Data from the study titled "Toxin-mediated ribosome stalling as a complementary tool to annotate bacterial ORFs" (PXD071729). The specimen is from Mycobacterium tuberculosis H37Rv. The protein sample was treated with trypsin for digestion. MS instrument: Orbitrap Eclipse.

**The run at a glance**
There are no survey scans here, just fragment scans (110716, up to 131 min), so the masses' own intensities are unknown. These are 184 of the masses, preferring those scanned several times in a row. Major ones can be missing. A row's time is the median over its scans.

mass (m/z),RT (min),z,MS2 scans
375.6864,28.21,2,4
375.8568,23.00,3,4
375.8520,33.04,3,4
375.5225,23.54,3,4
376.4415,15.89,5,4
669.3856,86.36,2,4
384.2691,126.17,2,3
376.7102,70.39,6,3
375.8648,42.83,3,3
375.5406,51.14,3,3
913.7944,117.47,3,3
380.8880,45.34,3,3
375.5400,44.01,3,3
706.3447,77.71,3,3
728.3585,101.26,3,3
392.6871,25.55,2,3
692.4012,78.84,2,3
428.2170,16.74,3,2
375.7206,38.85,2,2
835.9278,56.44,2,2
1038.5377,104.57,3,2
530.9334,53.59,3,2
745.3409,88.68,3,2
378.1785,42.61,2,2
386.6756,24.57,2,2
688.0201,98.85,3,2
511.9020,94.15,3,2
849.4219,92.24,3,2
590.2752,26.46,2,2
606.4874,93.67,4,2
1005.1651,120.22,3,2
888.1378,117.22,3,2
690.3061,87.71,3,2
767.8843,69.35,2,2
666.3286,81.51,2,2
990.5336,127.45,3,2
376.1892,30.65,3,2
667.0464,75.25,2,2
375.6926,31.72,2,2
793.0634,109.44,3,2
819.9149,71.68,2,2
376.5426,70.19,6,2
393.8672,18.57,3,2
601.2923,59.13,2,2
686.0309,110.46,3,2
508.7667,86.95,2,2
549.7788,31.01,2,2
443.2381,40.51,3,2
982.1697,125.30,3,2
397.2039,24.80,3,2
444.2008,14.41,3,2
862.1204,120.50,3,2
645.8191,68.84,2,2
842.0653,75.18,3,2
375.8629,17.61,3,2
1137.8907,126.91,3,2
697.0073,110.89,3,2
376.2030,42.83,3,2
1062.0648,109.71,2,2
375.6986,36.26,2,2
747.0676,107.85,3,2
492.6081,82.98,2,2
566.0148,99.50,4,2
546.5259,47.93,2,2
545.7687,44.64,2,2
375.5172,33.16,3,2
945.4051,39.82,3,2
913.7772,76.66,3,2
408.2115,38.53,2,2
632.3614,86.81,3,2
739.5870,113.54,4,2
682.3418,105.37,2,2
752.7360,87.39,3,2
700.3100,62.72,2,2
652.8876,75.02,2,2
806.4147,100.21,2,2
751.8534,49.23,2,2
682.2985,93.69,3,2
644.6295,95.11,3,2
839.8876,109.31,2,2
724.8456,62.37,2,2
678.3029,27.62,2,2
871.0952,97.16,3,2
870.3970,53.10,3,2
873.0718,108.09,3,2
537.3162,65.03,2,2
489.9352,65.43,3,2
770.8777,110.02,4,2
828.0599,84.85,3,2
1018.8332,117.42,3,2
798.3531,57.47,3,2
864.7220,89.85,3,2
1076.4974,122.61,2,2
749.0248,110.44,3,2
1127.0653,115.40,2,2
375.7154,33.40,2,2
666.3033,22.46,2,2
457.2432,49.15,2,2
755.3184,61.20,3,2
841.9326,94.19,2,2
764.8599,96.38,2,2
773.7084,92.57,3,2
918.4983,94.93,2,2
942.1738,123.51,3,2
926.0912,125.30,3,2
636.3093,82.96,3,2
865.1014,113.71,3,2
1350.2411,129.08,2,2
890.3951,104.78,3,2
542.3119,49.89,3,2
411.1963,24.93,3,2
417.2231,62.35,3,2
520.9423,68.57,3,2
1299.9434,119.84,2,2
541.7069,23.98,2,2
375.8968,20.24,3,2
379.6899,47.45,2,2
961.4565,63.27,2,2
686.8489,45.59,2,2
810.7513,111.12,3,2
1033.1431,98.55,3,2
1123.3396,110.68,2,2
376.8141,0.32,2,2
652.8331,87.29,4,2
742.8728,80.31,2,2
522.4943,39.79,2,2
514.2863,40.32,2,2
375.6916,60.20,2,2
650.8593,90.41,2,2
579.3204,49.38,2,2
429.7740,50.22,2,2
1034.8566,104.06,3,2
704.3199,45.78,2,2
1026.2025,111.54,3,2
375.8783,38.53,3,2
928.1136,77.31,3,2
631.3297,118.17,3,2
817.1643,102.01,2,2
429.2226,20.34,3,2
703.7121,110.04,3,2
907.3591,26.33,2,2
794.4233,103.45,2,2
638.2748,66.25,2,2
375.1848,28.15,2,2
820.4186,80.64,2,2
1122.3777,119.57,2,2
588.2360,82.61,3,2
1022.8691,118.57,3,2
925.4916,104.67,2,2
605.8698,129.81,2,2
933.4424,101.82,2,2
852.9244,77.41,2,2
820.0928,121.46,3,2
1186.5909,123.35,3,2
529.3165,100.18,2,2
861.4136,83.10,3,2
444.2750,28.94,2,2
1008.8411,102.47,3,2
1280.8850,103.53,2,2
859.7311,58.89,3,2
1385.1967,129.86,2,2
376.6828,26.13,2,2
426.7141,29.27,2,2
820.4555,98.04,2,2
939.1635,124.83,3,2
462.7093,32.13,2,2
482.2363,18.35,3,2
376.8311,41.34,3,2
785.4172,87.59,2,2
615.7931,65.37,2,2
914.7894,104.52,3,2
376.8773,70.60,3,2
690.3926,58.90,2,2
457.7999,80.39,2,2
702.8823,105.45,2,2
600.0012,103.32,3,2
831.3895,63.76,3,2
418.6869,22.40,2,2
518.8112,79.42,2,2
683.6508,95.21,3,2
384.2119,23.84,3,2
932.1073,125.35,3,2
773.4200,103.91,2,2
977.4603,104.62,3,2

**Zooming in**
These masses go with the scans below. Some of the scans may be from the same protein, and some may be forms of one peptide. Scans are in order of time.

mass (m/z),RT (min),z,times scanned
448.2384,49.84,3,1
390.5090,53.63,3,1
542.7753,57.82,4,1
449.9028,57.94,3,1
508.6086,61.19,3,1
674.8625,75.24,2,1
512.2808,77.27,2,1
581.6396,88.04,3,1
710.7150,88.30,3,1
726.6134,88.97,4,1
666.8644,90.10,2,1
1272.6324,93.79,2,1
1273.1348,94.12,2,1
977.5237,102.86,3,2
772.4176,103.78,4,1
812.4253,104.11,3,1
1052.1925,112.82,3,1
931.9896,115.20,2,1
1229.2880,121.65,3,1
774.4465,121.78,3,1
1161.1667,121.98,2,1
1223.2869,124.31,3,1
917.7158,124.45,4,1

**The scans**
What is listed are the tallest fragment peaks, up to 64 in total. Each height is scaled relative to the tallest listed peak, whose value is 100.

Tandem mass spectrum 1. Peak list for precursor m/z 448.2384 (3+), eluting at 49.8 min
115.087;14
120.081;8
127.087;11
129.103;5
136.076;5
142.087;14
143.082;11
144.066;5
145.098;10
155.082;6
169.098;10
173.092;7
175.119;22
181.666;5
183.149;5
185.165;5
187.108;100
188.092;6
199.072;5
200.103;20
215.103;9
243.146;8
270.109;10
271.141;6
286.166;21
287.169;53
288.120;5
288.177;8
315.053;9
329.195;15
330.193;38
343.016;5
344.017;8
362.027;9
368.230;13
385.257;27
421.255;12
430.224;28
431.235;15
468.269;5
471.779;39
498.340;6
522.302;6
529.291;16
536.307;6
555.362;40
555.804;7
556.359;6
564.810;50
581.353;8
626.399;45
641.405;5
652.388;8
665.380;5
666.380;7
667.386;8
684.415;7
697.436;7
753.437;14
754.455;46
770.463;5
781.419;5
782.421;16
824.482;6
Peaks accounted for:
175.119,y(1)
187.108,a(2)
215.103,b(2)
270.109,internal ADT-H2O
288.120,internal ADT
329.195,y(3)
421.255,y(8)^2+
468.269,y(4)-NH3
471.779,y(9)^2+
529.291,y(10)^2+
555.804,y(11)-H2O^2+
564.810,y(11)^2+
581.353,y(5)-NH3
652.388,y(6)-NH3
753.437,y(7)-NH3
770.463,y(7)
824.482,y(8)-NH3
Proposed peptide: DVADTATALRPGR
Posterior probability: 0.90
From: Triple specificity protein phosphatase PtpB (ptpB, I6WXK4)
Likely interfering peptide: AAGAAGIPIR [z=2] - b(2) 143.082, b(3) 200.103, b(4) 271.141, y(3) 385.257, y(4) 498.340, y(5) 555.362, y(6) 626.399, y(7) 697.436, y(8) 754.455

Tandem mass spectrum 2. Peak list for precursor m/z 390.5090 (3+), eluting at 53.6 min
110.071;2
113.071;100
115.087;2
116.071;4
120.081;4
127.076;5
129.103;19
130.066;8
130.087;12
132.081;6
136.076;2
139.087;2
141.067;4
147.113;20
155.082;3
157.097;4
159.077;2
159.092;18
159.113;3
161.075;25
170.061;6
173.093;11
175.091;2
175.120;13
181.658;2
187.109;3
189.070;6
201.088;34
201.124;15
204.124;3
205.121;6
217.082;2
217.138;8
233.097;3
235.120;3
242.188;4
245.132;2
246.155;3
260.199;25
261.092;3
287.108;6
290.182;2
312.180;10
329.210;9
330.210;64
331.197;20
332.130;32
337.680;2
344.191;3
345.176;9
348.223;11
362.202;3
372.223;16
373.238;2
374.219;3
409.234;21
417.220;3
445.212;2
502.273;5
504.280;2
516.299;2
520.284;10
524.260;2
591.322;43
Peaks accounted for:
110.071,imm(H)
159.092,imm(W)
175.120,y(1)
205.121,y(3)^2+
312.180,y(2)
409.234,y(3)
524.260,y(4)
Proposed peptide: WTDGWDPHR
Posterior probability: 0.90
From: N5-carboxyaminoimidazole ribonucleotide synthase (purK, P9WHL9)

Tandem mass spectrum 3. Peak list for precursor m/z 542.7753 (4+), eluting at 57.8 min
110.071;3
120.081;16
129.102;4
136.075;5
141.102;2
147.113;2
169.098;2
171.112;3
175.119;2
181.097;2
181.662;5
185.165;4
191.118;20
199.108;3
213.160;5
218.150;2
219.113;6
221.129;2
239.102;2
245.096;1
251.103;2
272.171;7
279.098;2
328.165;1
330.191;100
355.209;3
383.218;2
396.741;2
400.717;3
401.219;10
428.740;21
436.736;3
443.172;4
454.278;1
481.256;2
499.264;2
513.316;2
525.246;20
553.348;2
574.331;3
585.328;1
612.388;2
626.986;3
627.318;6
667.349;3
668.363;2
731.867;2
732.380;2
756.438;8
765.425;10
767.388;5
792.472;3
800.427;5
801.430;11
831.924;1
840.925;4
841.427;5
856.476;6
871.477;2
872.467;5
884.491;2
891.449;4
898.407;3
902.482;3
Peaks accounted for:
110.071,imm(H)
120.081,imm(F)
129.102,y(1)-H2O
147.113,y(1)
191.118,a(2)
218.150,y(2)
219.113,b(2)
355.209,y(3)
383.218,y(7)^2+
454.278,y(4)
553.348,y(5)
626.986,y(17)^3+
667.349,y(12)^2+
668.363,y(6)
731.867,y(13)^2+
765.425,y(7)
767.388,y(14)^2+
831.924,y(15)-H2O^2+
840.925,y(15)^2+
841.427,y(15)^2+ iso1
884.491,y(8)-H2O
891.449,y(16)^2+
902.482,y(8)
Proposed peptide: AFAPTFAESSEKHPDVVHAK
Posterior probability: 0.99
From: Thioredoxin (trxB1, L7N664)

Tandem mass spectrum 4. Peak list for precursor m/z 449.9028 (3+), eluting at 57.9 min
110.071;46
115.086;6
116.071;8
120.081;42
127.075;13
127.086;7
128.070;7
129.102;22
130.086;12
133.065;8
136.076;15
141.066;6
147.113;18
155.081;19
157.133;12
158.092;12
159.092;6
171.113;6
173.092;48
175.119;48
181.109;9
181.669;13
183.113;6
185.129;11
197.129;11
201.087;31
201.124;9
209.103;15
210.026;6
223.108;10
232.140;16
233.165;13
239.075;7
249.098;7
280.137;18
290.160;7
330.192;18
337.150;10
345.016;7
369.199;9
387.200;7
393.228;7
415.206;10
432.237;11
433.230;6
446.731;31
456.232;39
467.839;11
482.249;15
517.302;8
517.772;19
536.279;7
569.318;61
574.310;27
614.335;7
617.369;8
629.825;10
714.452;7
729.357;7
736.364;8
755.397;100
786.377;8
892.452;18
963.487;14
Peaks accounted for:
110.071,imm(H)
157.133,internal LA-CO
158.092,y(1)-NH3
159.092,imm(W)
173.092,a(2)
175.119,y(1)
181.109,internal AH-CO
183.113,internal LS-H2O
185.129,internal LA
201.087,b(2)
201.124,internal LS
209.103,internal AH
232.140,y(2)
369.199,y(3)
387.200,internal WLS
446.731,b(8)^2+
456.232,y(4)
482.249,y(8)^2+
517.772,y(9)^2+
569.318,y(5)
574.310,y(10)^2+
629.825,y(11)-H2O^2+
755.397,y(6)
892.452,b(8)
963.487,y(8)
Proposed peptide: AELAAHWLSHGR
Posterior probability: 0.99
From: N5-carboxyaminoimidazole ribonucleotide synthase (purK, P9WHL9)

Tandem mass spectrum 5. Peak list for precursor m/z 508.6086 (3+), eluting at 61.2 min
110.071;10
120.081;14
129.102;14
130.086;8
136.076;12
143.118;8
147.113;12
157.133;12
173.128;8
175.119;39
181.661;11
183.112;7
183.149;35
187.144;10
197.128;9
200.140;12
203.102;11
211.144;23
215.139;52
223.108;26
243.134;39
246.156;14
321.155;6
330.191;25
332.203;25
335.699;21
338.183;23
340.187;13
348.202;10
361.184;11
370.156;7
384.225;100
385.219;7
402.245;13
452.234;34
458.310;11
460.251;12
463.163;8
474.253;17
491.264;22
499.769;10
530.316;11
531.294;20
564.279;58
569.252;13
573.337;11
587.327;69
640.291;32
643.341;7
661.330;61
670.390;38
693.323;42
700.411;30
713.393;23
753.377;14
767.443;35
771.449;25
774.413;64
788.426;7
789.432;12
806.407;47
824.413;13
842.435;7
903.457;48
Peaks accounted for:
110.071,imm(H)
175.119,y(1)
370.156,b(3)
384.225,internal QAAI
385.219,y(3)-NH3
402.245,y(3)
460.251,b(9)-H2O^2+
569.252,b(5)
587.327,y(5)
640.291,b(6)
700.411,y(6)
753.377,b(7)
771.449,y(7)
806.407,b(8)-H2O
824.413,b(8)
Proposed peptide: MTHQAAIALGQNLR
Posterior probability: 0.99
From: N5-carboxyaminoimidazole ribonucleotide synthase (purK, P9WHL9)

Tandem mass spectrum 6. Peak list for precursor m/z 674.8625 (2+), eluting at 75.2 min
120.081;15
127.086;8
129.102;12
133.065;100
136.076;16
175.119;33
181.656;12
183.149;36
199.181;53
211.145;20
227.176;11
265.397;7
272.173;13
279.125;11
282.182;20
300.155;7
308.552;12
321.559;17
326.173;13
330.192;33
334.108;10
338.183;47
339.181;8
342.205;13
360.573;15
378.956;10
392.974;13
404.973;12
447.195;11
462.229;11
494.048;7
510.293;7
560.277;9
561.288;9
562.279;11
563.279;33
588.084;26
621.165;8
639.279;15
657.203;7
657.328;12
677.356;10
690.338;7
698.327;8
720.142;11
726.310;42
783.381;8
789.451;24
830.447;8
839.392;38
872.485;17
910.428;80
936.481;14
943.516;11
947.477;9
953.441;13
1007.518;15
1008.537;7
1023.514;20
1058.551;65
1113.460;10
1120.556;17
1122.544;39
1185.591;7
Peaks accounted for:
175.119,y(1)
199.181,a(2)
227.176,b(2)
300.155,internal IDA
334.108,internal DAM[+15.9949]
342.205,b(3)
462.229,y(4)
560.277,b(5)
563.279,y(5)
789.451,y(7)
872.485,y(8)-CH4SO
936.481,y(8)
943.516,y(9)-CH4SO
1007.518,y(9)
1058.551,y(10)-CH4SO
1122.544,y(10)
Proposed peptide: IIDAM[+15.9949]ILTTGER
Posterior probability: 0.99
From: Probable transcriptional regulatory protein (Rv1167c, O50423)
Likely interfering peptide: IDPIALSGEDYR [z=2] - b(3) 326.173, y(2) 338.183, b(5) 510.293, y(6) 726.310, y(7) 839.392, y(8) 910.428, y(9) 1023.514

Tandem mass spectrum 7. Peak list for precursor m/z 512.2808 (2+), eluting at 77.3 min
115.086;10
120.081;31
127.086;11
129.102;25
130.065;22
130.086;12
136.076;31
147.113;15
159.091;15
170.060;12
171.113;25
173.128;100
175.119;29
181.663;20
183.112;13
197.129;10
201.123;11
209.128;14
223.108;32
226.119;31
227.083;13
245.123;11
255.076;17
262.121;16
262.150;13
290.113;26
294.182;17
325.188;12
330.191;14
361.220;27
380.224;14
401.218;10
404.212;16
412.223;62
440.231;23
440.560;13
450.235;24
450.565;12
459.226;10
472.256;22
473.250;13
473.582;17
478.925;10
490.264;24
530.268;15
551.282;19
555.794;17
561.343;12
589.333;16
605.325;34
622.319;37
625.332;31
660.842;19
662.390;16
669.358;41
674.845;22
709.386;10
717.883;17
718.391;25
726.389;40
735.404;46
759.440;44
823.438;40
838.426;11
Peaks accounted for:
120.081,imm(F)
129.102,y(1)-H2O
130.086,y(1)-NH3
147.113,y(1)
173.128,a(2)
183.112,b(2)-H2O
201.123,b(2)
294.182,y(2)
380.224,y(7)-CH4SO^2+
412.223,y(7)^2+
459.226,internal PTIM[+15.9949]
530.268,internal PTIM[+15.9949]A
561.343,y(5)-CH4SO
625.332,y(5)
662.390,y(6)-CH4SO
726.389,y(6)
759.440,y(7)-CH4SO
823.438,y(7)
Proposed peptide: SIPTIM[+15.9949]AFK
Posterior probability: 0.99
From: Thioredoxin (trxB1, L7N664)

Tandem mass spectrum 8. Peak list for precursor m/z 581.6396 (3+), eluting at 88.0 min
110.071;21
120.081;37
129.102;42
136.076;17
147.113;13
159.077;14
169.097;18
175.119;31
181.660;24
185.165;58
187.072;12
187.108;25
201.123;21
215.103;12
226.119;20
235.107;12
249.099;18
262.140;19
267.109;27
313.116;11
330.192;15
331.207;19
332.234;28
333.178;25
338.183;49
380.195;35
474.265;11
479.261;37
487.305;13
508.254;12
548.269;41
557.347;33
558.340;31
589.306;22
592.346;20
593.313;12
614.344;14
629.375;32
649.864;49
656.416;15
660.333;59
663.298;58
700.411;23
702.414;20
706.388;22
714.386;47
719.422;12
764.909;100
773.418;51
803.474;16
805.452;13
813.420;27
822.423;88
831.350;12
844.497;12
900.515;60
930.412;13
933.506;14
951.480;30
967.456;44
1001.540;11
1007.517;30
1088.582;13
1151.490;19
Peaks accounted for:
175.119,y(1)
187.108,a(2)
215.103,b(2)
487.305,y(4)
558.340,y(5)
614.344,y(11)^2+
629.375,y(6)
649.864,y(12)^2+
700.411,y(7)
714.386,y(13)^2+
764.909,y(14)^2+
813.420,y(15)-H2O^2+
822.423,y(15)^2+
930.412,b(8)
Proposed peptide: VDTEAERELAAAAQIR
Posterior probability: 0.99
From: Thioredoxin (trxB1, L7N664)
Likely interfering peptide: GVSFLADEIGR [z=2] - y(4) 474.265, y(6) 660.333, y(7) 773.418, y(9) 1007.517

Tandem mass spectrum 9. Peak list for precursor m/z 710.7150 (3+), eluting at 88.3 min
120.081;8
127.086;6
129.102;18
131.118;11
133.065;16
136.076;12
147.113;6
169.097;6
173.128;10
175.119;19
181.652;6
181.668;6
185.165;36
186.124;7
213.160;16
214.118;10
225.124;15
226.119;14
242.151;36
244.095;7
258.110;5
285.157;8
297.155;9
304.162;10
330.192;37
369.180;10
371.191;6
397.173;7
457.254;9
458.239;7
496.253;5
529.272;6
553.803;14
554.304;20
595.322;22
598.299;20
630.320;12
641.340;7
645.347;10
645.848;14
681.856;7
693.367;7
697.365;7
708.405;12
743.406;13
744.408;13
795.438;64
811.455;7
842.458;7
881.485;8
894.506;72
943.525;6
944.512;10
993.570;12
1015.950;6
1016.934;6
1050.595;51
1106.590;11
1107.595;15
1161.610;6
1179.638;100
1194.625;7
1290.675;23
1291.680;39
Peaks accounted for:
129.102,y(1)-H2O
147.113,y(1)
185.165,a(2)
213.160,b(2)
553.803,y(10)^2+
554.304,y(10)^2+ iso1
598.299,y(5)
645.848,y(12)^2+
697.365,y(6)
881.485,y(8)
1106.590,y(10)
1107.595,y(10) iso1
1290.675,y(12)
1291.680,y(12) iso1
Proposed peptide: LVADGVNVAPSPQALVHAQDK at M+1
Posterior probability: 0.60
Runners-up: LVADGVN[+0.9840]VAPSPQALVHAQDK, probability 0.15; LVADGVNVAPSPQ[+0.9840]ALVHAQDK, probability 0.15
From: N5-carboxyaminoimidazole ribonucleotide synthase (purK, P9WHL9)

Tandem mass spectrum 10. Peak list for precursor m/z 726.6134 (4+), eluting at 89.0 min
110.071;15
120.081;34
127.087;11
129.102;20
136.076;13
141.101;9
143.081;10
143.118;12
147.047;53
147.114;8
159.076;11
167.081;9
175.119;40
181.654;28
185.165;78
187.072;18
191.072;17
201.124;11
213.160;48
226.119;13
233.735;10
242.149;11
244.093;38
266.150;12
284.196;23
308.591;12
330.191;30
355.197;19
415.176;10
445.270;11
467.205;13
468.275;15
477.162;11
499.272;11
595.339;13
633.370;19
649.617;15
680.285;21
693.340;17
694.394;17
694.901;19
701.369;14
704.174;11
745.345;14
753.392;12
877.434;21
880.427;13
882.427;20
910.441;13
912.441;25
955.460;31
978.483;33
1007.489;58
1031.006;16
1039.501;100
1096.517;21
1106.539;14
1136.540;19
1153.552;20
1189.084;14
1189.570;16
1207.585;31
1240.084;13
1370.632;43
Peaks accounted for:
110.071,imm(H)
120.081,imm(F)
136.076,imm(Y)
143.081,internal AA
159.076,internal TG
175.119,y(1)
185.165,a(2)
213.160,b(2)
242.149,internal LQ
284.196,b(3)
633.370,y(6)
693.340,y(19)^3+
694.394,b(8)-H2O
877.434,y(8)
910.441,b(27)^3+
955.460,y(17)^2+
978.483,y(9)
1031.006,y(19)-NH3^2+
1039.501,y(19)^2+
1096.517,y(20)^2+
1106.539,y(10)
1153.552,y(21)^2+
1189.084,y(22)^2+
Proposed peptide: IVAAATANNPAFGAHYDLQTDETGATKR
Posterior probability: 0.90
From: Conserved protein (Rv3755c, O86358)
Likely interfering peptide: DAGLPSVAVYAEPDAESPHVR [z=3] - b(2) 187.072, b(3) 244.093, y(9) 1007.489, y(10) 1136.540, y(12) 1370.632

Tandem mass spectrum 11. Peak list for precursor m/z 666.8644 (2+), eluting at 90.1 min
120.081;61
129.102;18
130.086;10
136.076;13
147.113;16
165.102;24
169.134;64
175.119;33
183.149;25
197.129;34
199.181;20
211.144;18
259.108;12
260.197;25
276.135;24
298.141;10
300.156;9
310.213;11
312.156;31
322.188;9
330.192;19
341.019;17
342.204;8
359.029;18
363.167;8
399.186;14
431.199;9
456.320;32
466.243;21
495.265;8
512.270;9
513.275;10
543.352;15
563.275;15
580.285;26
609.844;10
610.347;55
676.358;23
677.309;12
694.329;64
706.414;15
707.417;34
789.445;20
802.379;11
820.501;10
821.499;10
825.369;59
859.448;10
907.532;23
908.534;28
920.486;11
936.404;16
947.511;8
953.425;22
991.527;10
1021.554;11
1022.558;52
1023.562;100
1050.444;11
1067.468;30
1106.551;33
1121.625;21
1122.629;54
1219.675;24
Compared with scan 6, this peptide measures about 16.00 Da lighter. Shared peaks include scan 6's b(3), y(1), y(5) and y(7). Shifted by that mass: scan 6's y(8) to 920.486, y(9) to 991.527, y(10) to 1106.551.
Peaks accounted for:
175.119,y(1)
199.181,a(2)
342.204,b(3)
563.275,y(5)
676.358,y(6)
789.445,y(7)
920.486,y(8)
991.527,y(9)
1106.551,y(10)
Proposed peptide: IIDAMILTTGER
Posterior probability: 0.90
From: Probable transcriptional regulatory protein (Rv1167c, O50423)
Likely interfering peptide: FQSALDGTLNQMNNGSFR [z=3] - b(2) 276.135, y(2) 322.188, b(3) 363.167, y(4) 466.243, y(5) 580.285, y(6) 694.329, y(7) 825.369, y(8) 953.425, y(9) 1067.468

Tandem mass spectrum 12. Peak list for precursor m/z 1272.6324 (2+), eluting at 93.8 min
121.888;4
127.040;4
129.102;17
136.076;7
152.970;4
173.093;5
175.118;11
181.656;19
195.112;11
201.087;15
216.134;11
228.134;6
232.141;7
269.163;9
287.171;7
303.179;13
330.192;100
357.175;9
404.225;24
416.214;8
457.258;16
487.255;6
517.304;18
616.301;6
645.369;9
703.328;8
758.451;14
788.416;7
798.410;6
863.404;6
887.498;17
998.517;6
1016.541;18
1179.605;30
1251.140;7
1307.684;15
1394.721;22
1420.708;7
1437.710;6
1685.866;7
Peaks accounted for:
136.076,imm(Y)
175.118,y(1)
216.134,b(2)
232.141,y(2)
303.179,y(3)
404.225,y(4)
517.304,y(5)
645.369,y(6)
758.451,y(7)
887.498,y(8)
998.517,y(9)-H2O
1016.541,y(9)
1179.605,y(10)
1307.684,y(11)
Proposed peptide: SKDEAEALYQTKYQ[+0.9840]ELQITAGR at M+1
Posterior probability: 0.90

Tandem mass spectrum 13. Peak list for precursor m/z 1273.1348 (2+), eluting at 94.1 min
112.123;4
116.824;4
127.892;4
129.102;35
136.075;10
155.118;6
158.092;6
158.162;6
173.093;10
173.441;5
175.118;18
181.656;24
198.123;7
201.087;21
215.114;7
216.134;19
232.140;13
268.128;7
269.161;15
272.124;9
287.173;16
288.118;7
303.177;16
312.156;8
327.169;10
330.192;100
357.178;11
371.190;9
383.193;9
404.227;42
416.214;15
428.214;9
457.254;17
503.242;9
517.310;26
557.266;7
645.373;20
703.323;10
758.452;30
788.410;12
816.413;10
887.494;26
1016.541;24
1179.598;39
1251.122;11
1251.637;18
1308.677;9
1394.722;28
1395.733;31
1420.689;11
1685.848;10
Peaks accounted for:
136.075,imm(Y)
158.092,y(1)-NH3
175.118,y(1)
198.123,b(2)-H2O
215.114,y(2)-NH3
216.134,b(2)
232.140,y(2)
272.124,internal AEA
303.177,y(3)
371.190,internal ELQ
404.227,y(4)
517.310,y(5)
645.373,y(6)
758.452,y(7)
887.494,y(8)
1016.541,y(9)
1179.598,y(10)
Proposed peptide: SKDEAEALYQTKYQ[+0.9840]ELQITAGR at M+2
Posterior probability: 0.90

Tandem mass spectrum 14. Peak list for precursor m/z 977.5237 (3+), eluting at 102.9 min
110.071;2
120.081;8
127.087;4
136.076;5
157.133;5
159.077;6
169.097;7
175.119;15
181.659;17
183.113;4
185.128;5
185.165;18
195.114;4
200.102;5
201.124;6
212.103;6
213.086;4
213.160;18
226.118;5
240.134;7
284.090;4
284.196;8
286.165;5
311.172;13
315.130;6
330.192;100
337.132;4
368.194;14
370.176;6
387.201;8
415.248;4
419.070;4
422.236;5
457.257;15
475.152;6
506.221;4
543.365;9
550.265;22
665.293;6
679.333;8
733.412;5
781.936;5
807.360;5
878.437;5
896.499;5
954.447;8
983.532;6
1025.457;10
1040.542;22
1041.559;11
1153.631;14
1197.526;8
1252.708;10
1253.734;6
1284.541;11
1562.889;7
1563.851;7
Peaks accounted for:
110.071,imm(H)
175.119,y(1)
185.165,a(2)
213.160,b(2)
240.134,internal PAA
311.172,internal PNV
368.194,internal PAAQ
543.365,y(5)
733.412,y(14)^2+
781.936,y(15)^2+
896.499,y(8)
983.532,y(9)
1040.542,b(11)
1153.631,y(11)
1252.708,y(12)
1562.889,y(15)
Proposed peptide: VLVTSADDPAAQVTPNVVIGSHTDLAALR
Posterior probability: 0.90
From: N5-carboxyaminoimidazole ribonucleotide synthase (purK, P9WHL9)
Likely interfering peptide: AIVLTGQGTAFC[+57.0215]AGADLSGDAFAADYPDR [z=3] - b(2) 185.128, b(3) 284.196, y(3) 387.201, y(4) 550.265, y(5) 665.293, y(11) 1197.526

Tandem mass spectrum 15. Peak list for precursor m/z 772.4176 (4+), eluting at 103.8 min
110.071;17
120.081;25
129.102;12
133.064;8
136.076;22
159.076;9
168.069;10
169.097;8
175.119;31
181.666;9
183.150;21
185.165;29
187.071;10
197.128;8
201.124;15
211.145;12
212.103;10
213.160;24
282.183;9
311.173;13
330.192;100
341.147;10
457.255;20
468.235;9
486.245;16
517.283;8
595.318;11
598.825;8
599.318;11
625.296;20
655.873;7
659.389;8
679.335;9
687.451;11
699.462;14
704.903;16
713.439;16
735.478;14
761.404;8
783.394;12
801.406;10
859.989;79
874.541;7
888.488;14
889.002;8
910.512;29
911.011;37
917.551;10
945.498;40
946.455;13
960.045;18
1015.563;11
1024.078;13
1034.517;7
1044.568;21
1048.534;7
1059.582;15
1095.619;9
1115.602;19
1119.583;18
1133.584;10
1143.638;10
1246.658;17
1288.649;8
Relative to scan 14, this peptide measures about 156.09 Da heavier. Recurring here: that scan's b(2) and y(1). Moved by the same mass, divided by the ion's charge: scan 14's y(5) to 699.462 (y(6) here), y(15)^2+ to 859.989 (y(16)^2+ here).
Peaks accounted for:
110.071,imm(H)
175.119,y(1)
185.165,a(2)
213.160,b(2)
311.173,internal PNV
598.825,y(11)^2+
699.462,y(6)
704.903,y(13)^2+
783.394,b(8)-H2O
801.406,b(8)
859.989,y(16)^2+
910.512,y(17)^2+
911.011,y(17)^2+ iso1
960.045,y(18)^2+
1015.563,y(19)-NH3^2+
1024.078,y(19)^2+
1059.582,y(20)^2+
1143.638,y(22)^2+
Proposed peptide: VLVTSADDPAAQVTPNVVIGSHTDLAALRR
Posterior probability: 0.90
From: N5-carboxyaminoimidazole ribonucleotide synthase (purK, P9WHL9)

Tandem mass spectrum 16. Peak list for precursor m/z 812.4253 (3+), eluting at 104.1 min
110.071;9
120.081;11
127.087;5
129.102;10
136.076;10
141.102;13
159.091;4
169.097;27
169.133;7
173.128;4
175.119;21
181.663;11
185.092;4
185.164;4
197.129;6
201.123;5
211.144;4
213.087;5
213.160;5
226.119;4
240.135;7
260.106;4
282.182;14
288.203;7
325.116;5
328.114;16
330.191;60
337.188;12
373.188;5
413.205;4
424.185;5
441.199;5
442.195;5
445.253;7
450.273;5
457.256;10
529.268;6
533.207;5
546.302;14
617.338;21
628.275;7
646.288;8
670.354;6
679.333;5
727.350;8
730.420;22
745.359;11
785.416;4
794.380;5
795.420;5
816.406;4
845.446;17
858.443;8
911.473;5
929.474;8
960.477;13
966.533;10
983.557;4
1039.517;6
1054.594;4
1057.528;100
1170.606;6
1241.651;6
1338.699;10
Peaks accounted for:
141.102,internal AP-CO
169.097,internal AP
175.119,y(1)
185.092,internal PD-CO
185.164,internal VL-CO
211.144,internal LP
213.087,internal PD
213.160,internal VL
240.135,internal APA
260.106,internal C[+57.0215]V
282.182,internal IAP
328.114,internal PDD
337.188,internal APAP
441.199,internal LPDD
445.253,y(4)
450.273,internal PAPAL
529.268,y(10)^2+
533.207,b(5)
546.302,y(5)
617.338,y(6)
628.275,b(6)-H2O
646.288,b(6)
727.350,b(7)-H2O
730.420,y(7)
745.359,b(7)
845.446,y(8)
858.443,b(8)
911.473,b(9)-H2O
929.474,b(9)
960.477,y(9)
1039.517,y(10)-H2O
1057.528,y(10)
1170.606,y(11)
1241.651,y(12)
1338.699,y(13)
Proposed peptide: DGTC[+57.0215]VLVIAPAPALPDDLATAAQR
Posterior probability: 0.99
From: N5-carboxyaminoimidazole ribonucleotide synthase (purK, P9WHL9)

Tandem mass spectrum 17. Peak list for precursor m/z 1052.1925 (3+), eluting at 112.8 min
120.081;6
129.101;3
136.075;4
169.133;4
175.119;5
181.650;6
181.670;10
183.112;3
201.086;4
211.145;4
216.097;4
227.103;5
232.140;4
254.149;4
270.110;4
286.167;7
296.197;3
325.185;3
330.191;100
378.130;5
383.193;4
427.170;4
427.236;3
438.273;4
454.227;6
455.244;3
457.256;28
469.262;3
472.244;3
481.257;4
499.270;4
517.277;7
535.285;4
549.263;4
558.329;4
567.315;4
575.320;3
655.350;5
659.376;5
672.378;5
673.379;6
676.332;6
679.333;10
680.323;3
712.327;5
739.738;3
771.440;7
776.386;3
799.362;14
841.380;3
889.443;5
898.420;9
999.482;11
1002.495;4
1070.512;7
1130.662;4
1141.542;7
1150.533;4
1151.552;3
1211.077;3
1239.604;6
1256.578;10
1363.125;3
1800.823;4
Peaks accounted for:
136.075,imm(Y)
175.119,y(1)
201.086,b(2)
216.097,y(4)-NH3^2+
232.140,y(2)
270.110,b(3)-H2O
296.197,internal PVV
383.193,b(4)-H2O
454.227,b(5)-H2O
472.244,b(5)
549.263,y(5)
558.329,internal PVVYV
567.315,b(6)-H2O
712.327,y(6)
799.362,y(7)
898.420,y(8)
999.482,y(9)
1070.512,y(10)
1141.542,y(11)
1256.578,y(12)
Proposed peptide: AESIALPVVYVNVPEMSVDAATVSYTSEGR
Posterior probability: 0.90
From: Conserved protein (Rv3755c, O86358)

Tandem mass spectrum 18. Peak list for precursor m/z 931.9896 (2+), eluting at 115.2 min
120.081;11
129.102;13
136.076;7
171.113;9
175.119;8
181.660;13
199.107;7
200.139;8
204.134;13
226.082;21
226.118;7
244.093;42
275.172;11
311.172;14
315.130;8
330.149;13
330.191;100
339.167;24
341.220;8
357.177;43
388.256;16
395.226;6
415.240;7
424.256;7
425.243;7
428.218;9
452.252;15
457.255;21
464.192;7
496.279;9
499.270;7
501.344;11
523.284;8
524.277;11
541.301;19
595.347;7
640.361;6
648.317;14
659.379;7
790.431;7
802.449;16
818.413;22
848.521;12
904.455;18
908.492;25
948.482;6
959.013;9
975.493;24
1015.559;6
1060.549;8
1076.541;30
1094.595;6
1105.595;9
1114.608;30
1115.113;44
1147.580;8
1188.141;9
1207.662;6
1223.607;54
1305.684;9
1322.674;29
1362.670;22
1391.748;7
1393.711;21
Peaks accounted for:
120.081,imm(F)
129.102,y(1)-H2O
171.113,internal AV
204.134,y(2)
226.082,b(2)-H2O
244.093,b(2)
275.172,y(3)
339.167,b(3)-H2O
341.220,internal NLL
357.177,b(3)
388.256,y(4)
452.252,b(4)-H2O
501.344,y(5)
523.284,b(5)-H2O
541.301,b(5)
640.361,b(6)
904.455,y(8)
975.493,y(9)
1076.541,y(10)
1223.607,y(11)
1322.674,y(12)
1393.711,y(13)
Proposed peptide: ENLLAVFTANC[+57.0215]EILAGK
Posterior probability: 0.99
From: Probable transcriptional regulatory protein (Rv1167c, O50423)

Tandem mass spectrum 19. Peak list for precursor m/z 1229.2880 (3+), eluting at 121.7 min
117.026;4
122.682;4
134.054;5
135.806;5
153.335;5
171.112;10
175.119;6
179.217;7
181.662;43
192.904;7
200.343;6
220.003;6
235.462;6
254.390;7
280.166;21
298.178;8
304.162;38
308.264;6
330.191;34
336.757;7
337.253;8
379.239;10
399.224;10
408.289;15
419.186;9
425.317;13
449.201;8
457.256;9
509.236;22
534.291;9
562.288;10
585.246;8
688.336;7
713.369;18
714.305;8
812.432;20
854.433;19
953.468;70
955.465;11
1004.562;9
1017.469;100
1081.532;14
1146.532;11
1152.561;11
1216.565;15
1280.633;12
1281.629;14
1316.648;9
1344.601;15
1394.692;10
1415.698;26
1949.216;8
Peaks accounted for:
171.112,b(2)
175.119,y(1)
280.166,internal PVT-H2O
298.178,internal PVT
304.162,y(2)
399.224,b(4)
419.186,y(3)
509.236,y(9)^2+
534.291,a(5)
562.288,b(5)
953.468,y(9)-CH4SO
1017.469,y(9)
1081.532,y(10)-CH4SO
1146.532,b(11)
1152.561,y(11)-CH4SO
1216.565,y(11)
1316.648,b(13)
1415.698,b(14)
Proposed peptide: AVLDYPLGDSDAVVPVTVMANVLGAAQPPAM[+15.9949]SVDER at M+2
Posterior probability: 0.85
Runners-up: other, probability 0.15
From: N5-carboxyaminoimidazole ribonucleotide synthase (purK, P9WHL9)

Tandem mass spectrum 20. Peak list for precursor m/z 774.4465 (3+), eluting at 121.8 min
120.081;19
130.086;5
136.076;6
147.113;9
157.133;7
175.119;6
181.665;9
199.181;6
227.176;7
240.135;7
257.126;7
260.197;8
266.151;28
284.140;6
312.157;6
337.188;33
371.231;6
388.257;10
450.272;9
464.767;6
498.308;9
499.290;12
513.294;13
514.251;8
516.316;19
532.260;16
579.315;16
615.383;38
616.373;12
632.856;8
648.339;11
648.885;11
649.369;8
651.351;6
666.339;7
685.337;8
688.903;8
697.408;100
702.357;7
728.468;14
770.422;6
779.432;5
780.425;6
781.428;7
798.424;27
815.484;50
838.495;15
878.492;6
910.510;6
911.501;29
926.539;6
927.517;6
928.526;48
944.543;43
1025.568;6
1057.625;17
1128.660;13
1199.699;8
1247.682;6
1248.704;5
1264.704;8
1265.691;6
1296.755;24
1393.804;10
Peaks accounted for:
120.081,imm(F)
130.086,y(1)-NH3
147.113,y(1)
199.181,a(2)
227.176,b(2)
240.135,internal PAA
257.126,internal QQ
260.197,y(2)
266.151,internal PPA
337.188,internal PPAA
371.231,y(3)-NH3
388.257,y(3)
450.272,internal PPAAL
498.308,y(4)-H2O
499.290,y(4)-NH3
516.316,y(4)
579.315,internal PPAALE
615.383,y(5)
648.885,y(12)^2+
697.408,y(13)^2+
728.468,y(6)
798.424,b(8)-NH3
910.510,b(9)-H2O
911.501,b(9)-NH3
926.539,y(8)-H2O
927.517,y(8)-NH3
928.526,b(9)
944.543,y(8)
1057.625,y(9)
1128.660,y(10)
1199.699,y(11)
1247.682,b(13)-NH3
1264.704,b(13)
1296.755,y(12)
1393.804,y(13)
Proposed peptide: LLFNQAGALPPAALESLVQQLK
Posterior probability: 0.99
From: Thioredoxin (trxB1, L7N664)

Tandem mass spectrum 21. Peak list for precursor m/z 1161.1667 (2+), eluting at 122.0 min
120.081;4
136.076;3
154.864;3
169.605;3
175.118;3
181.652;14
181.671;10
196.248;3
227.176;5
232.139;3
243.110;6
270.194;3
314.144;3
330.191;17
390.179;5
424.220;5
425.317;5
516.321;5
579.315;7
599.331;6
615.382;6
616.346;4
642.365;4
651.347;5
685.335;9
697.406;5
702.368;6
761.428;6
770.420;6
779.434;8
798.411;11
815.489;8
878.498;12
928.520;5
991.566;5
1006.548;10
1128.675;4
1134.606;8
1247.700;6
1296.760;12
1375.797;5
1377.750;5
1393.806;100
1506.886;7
Same neutral mass as scan 20, at another charge and at about the same time. The peaks in common include that scan's b(2), b(9), y(4), y(5), y(10), y(12), y(13) and y(13)^2+.
Peaks accounted for:
120.081,imm(F)
227.176,b(2)
243.110,internal NQ
314.144,internal NQA
390.179,internal FNQ
516.321,y(4)
579.315,internal PPAALE
615.382,y(5)
616.346,b(5)
697.406,y(13)^2+
798.411,b(8)-NH3
815.489,y(7)
928.520,b(9)
1128.675,y(10)
1296.760,y(12)
1375.797,y(13)-H2O
1393.806,y(13)
1506.886,y(14)
Proposed peptide: LLFNQAGALPPAALESLVQQLK
Posterior probability: 0.90
From: Thioredoxin (trxB1, L7N664)

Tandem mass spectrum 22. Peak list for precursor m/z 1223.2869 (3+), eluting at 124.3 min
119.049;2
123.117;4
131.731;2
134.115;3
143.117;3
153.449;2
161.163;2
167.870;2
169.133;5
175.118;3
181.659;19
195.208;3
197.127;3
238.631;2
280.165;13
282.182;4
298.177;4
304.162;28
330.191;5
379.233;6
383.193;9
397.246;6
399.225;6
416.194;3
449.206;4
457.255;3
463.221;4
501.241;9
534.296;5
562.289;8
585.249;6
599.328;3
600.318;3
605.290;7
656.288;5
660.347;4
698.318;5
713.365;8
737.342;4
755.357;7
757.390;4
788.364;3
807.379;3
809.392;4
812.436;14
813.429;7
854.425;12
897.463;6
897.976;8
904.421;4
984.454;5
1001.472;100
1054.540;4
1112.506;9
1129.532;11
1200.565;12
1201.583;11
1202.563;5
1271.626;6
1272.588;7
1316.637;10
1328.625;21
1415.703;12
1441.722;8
Peaks accounted for:
143.117,a(2)
169.133,internal VP-CO
175.118,y(1)
197.127,internal VP
280.165,internal PVT-H2O
298.177,internal PVT
304.162,y(2)
383.193,internal PLGD
397.246,internal VPVT
399.225,b(4)
416.194,internal VMAN
501.241,y(9)^2+
534.296,a(5)
562.289,b(5)
585.249,internal PLGDSD
605.290,y(5)
854.425,y(17)-H2O^2+
904.421,y(8)
984.454,y(9)-NH3
1001.472,y(9)
1112.506,y(10)-NH3
1129.532,y(10)
1200.565,y(11)
1316.637,b(13)
1328.625,y(13)
1415.703,b(14)
1441.722,y(14)
Proposed peptide: AVLDYPLGDSDAVVPVTVMANVLGAAQPPAMSVDER
Posterior probability: 0.90
From: N5-carboxyaminoimidazole ribonucleotide synthase (purK, P9WHL9)

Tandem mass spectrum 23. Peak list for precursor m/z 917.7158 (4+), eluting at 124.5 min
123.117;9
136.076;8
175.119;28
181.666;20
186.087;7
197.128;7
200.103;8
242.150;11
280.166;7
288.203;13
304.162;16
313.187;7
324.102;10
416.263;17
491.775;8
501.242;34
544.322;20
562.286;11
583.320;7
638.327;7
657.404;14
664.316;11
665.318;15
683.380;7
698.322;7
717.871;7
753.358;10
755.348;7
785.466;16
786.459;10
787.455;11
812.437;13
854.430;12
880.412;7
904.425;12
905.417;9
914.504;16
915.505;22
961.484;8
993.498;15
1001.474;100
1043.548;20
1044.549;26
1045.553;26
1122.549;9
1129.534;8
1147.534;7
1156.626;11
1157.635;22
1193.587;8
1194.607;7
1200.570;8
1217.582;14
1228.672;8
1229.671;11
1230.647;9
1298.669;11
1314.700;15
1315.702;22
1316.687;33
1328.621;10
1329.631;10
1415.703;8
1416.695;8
Same neutral mass as scan 22, at another charge and at about the same time. The peaks in common include that scan's y(1), y(2), y(8), y(9), y(9)^2+, y(10), y(11) and y(13).
Peaks accounted for:
136.076,imm(Y)
175.119,y(1)
200.103,internal GAA
242.150,internal LGA
304.162,y(2)
313.187,internal LGAA
501.242,y(9)^2+
562.286,b(5)
854.430,y(17)-H2O^2+
904.425,y(8)
1001.474,y(9)
1129.534,y(10)
1200.570,y(11)
1217.582,b(12)
1328.621,y(13)
1329.631,y(13) iso1
1415.703,b(14)
1416.695,b(14) iso1
Proposed peptide: AVLDYPLGDSDAVVPVTVMANVLGAAQPPAMSVDER
Posterior probability: 0.90
From: N5-carboxyaminoimidazole ribonucleotide synthase (purK, P9WHL9)

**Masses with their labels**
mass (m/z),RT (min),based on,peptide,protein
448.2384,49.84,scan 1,DVADTATALRPGR,ptpB
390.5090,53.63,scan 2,WTDGWDPHR,purK
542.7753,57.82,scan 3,AFAPTFAESSEKHPDVVHAK,trxB1
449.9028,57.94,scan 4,AELAAHWLSHGR,purK
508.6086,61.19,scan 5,MTHQAAIALGQNLR,purK
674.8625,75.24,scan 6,IIDAM[+15.9949]ILTTGER,Probable transcriptional regulatory protein (O50423)
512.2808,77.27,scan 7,SIPTIM[+15.9949]AFK,trxB1
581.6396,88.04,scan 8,VDTEAERELAAAAQIR,trxB1
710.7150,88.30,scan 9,LVADGVNVAPSPQALVHAQDK at M+1 (modification uncertain),purK
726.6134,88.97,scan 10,IVAAATANNPAFGAHYDLQTDETGATKR,Conserved protein (O86358)
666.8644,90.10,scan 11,IIDAMILTTGER,Probable transcriptional regulatory protein (O50423)
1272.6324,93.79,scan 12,SKDEAEALYQTKYQ[+0.9840]ELQITAGR at M+1,-
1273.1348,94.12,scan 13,SKDEAEALYQTKYQ[+0.9840]ELQITAGR at M+2,-
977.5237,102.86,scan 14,VLVTSADDPAAQVTPNVVIGSHTDLAALR,purK
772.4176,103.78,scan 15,VLVTSADDPAAQVTPNVVIGSHTDLAALRR,purK
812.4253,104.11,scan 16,DGTC[+57.0215]VLVIAPAPALPDDLATAAQR,purK
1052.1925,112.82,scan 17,AESIALPVVYVNVPEMSVDAATVSYTSEGR,Conserved protein (O86358)
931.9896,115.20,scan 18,ENLLAVFTANC[+57.0215]EILAGK,Probable transcriptional regulatory protein (O50423)
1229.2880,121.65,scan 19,AVLDYPLGDSDAVVPVTVMANVLGAAQPPAM[+15.9949]SVDER at M+2,purK
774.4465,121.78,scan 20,LLFNQAGALPPAALESLVQQLK,trxB1
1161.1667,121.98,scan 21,LLFNQAGALPPAALESLVQQLK,trxB1
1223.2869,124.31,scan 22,AVLDYPLGDSDAVVPVTVMANVLGAAQPPAMSVDER,purK
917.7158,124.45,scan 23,AVLDYPLGDSDAVVPVTVMANVLGAAQPPAMSVDER,purK

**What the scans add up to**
- Scans 2, 4, 5, 9, 14, 15, 16, 19, 22 and 23: 8 peptides of N5-carboxyaminoimidazole ribonucleotide synthase (purK, P9WHL9). These scans cover residues 31-74, 97-117, 227-250, 308-343 and 386-406 of its 429 residues.
- Scans 3, 7, 8, 20 and 21: 4 peptides of Thioredoxin (trxB1, L7N664). These scans cover residues 35-79 and 83-104 of its 123 residues.
- Scans 6, 11 and 18: 2 peptides of Probable transcriptional regulatory protein (Rv1167c, O50423). These scans cover residues 88-104 and 187-198 of its 201 residues.
- Scans 10 and 17: 2 peptides of Conserved protein (Rv3755c, O86358). These scans cover residues 45-72 and 137-166 of its 199 residues.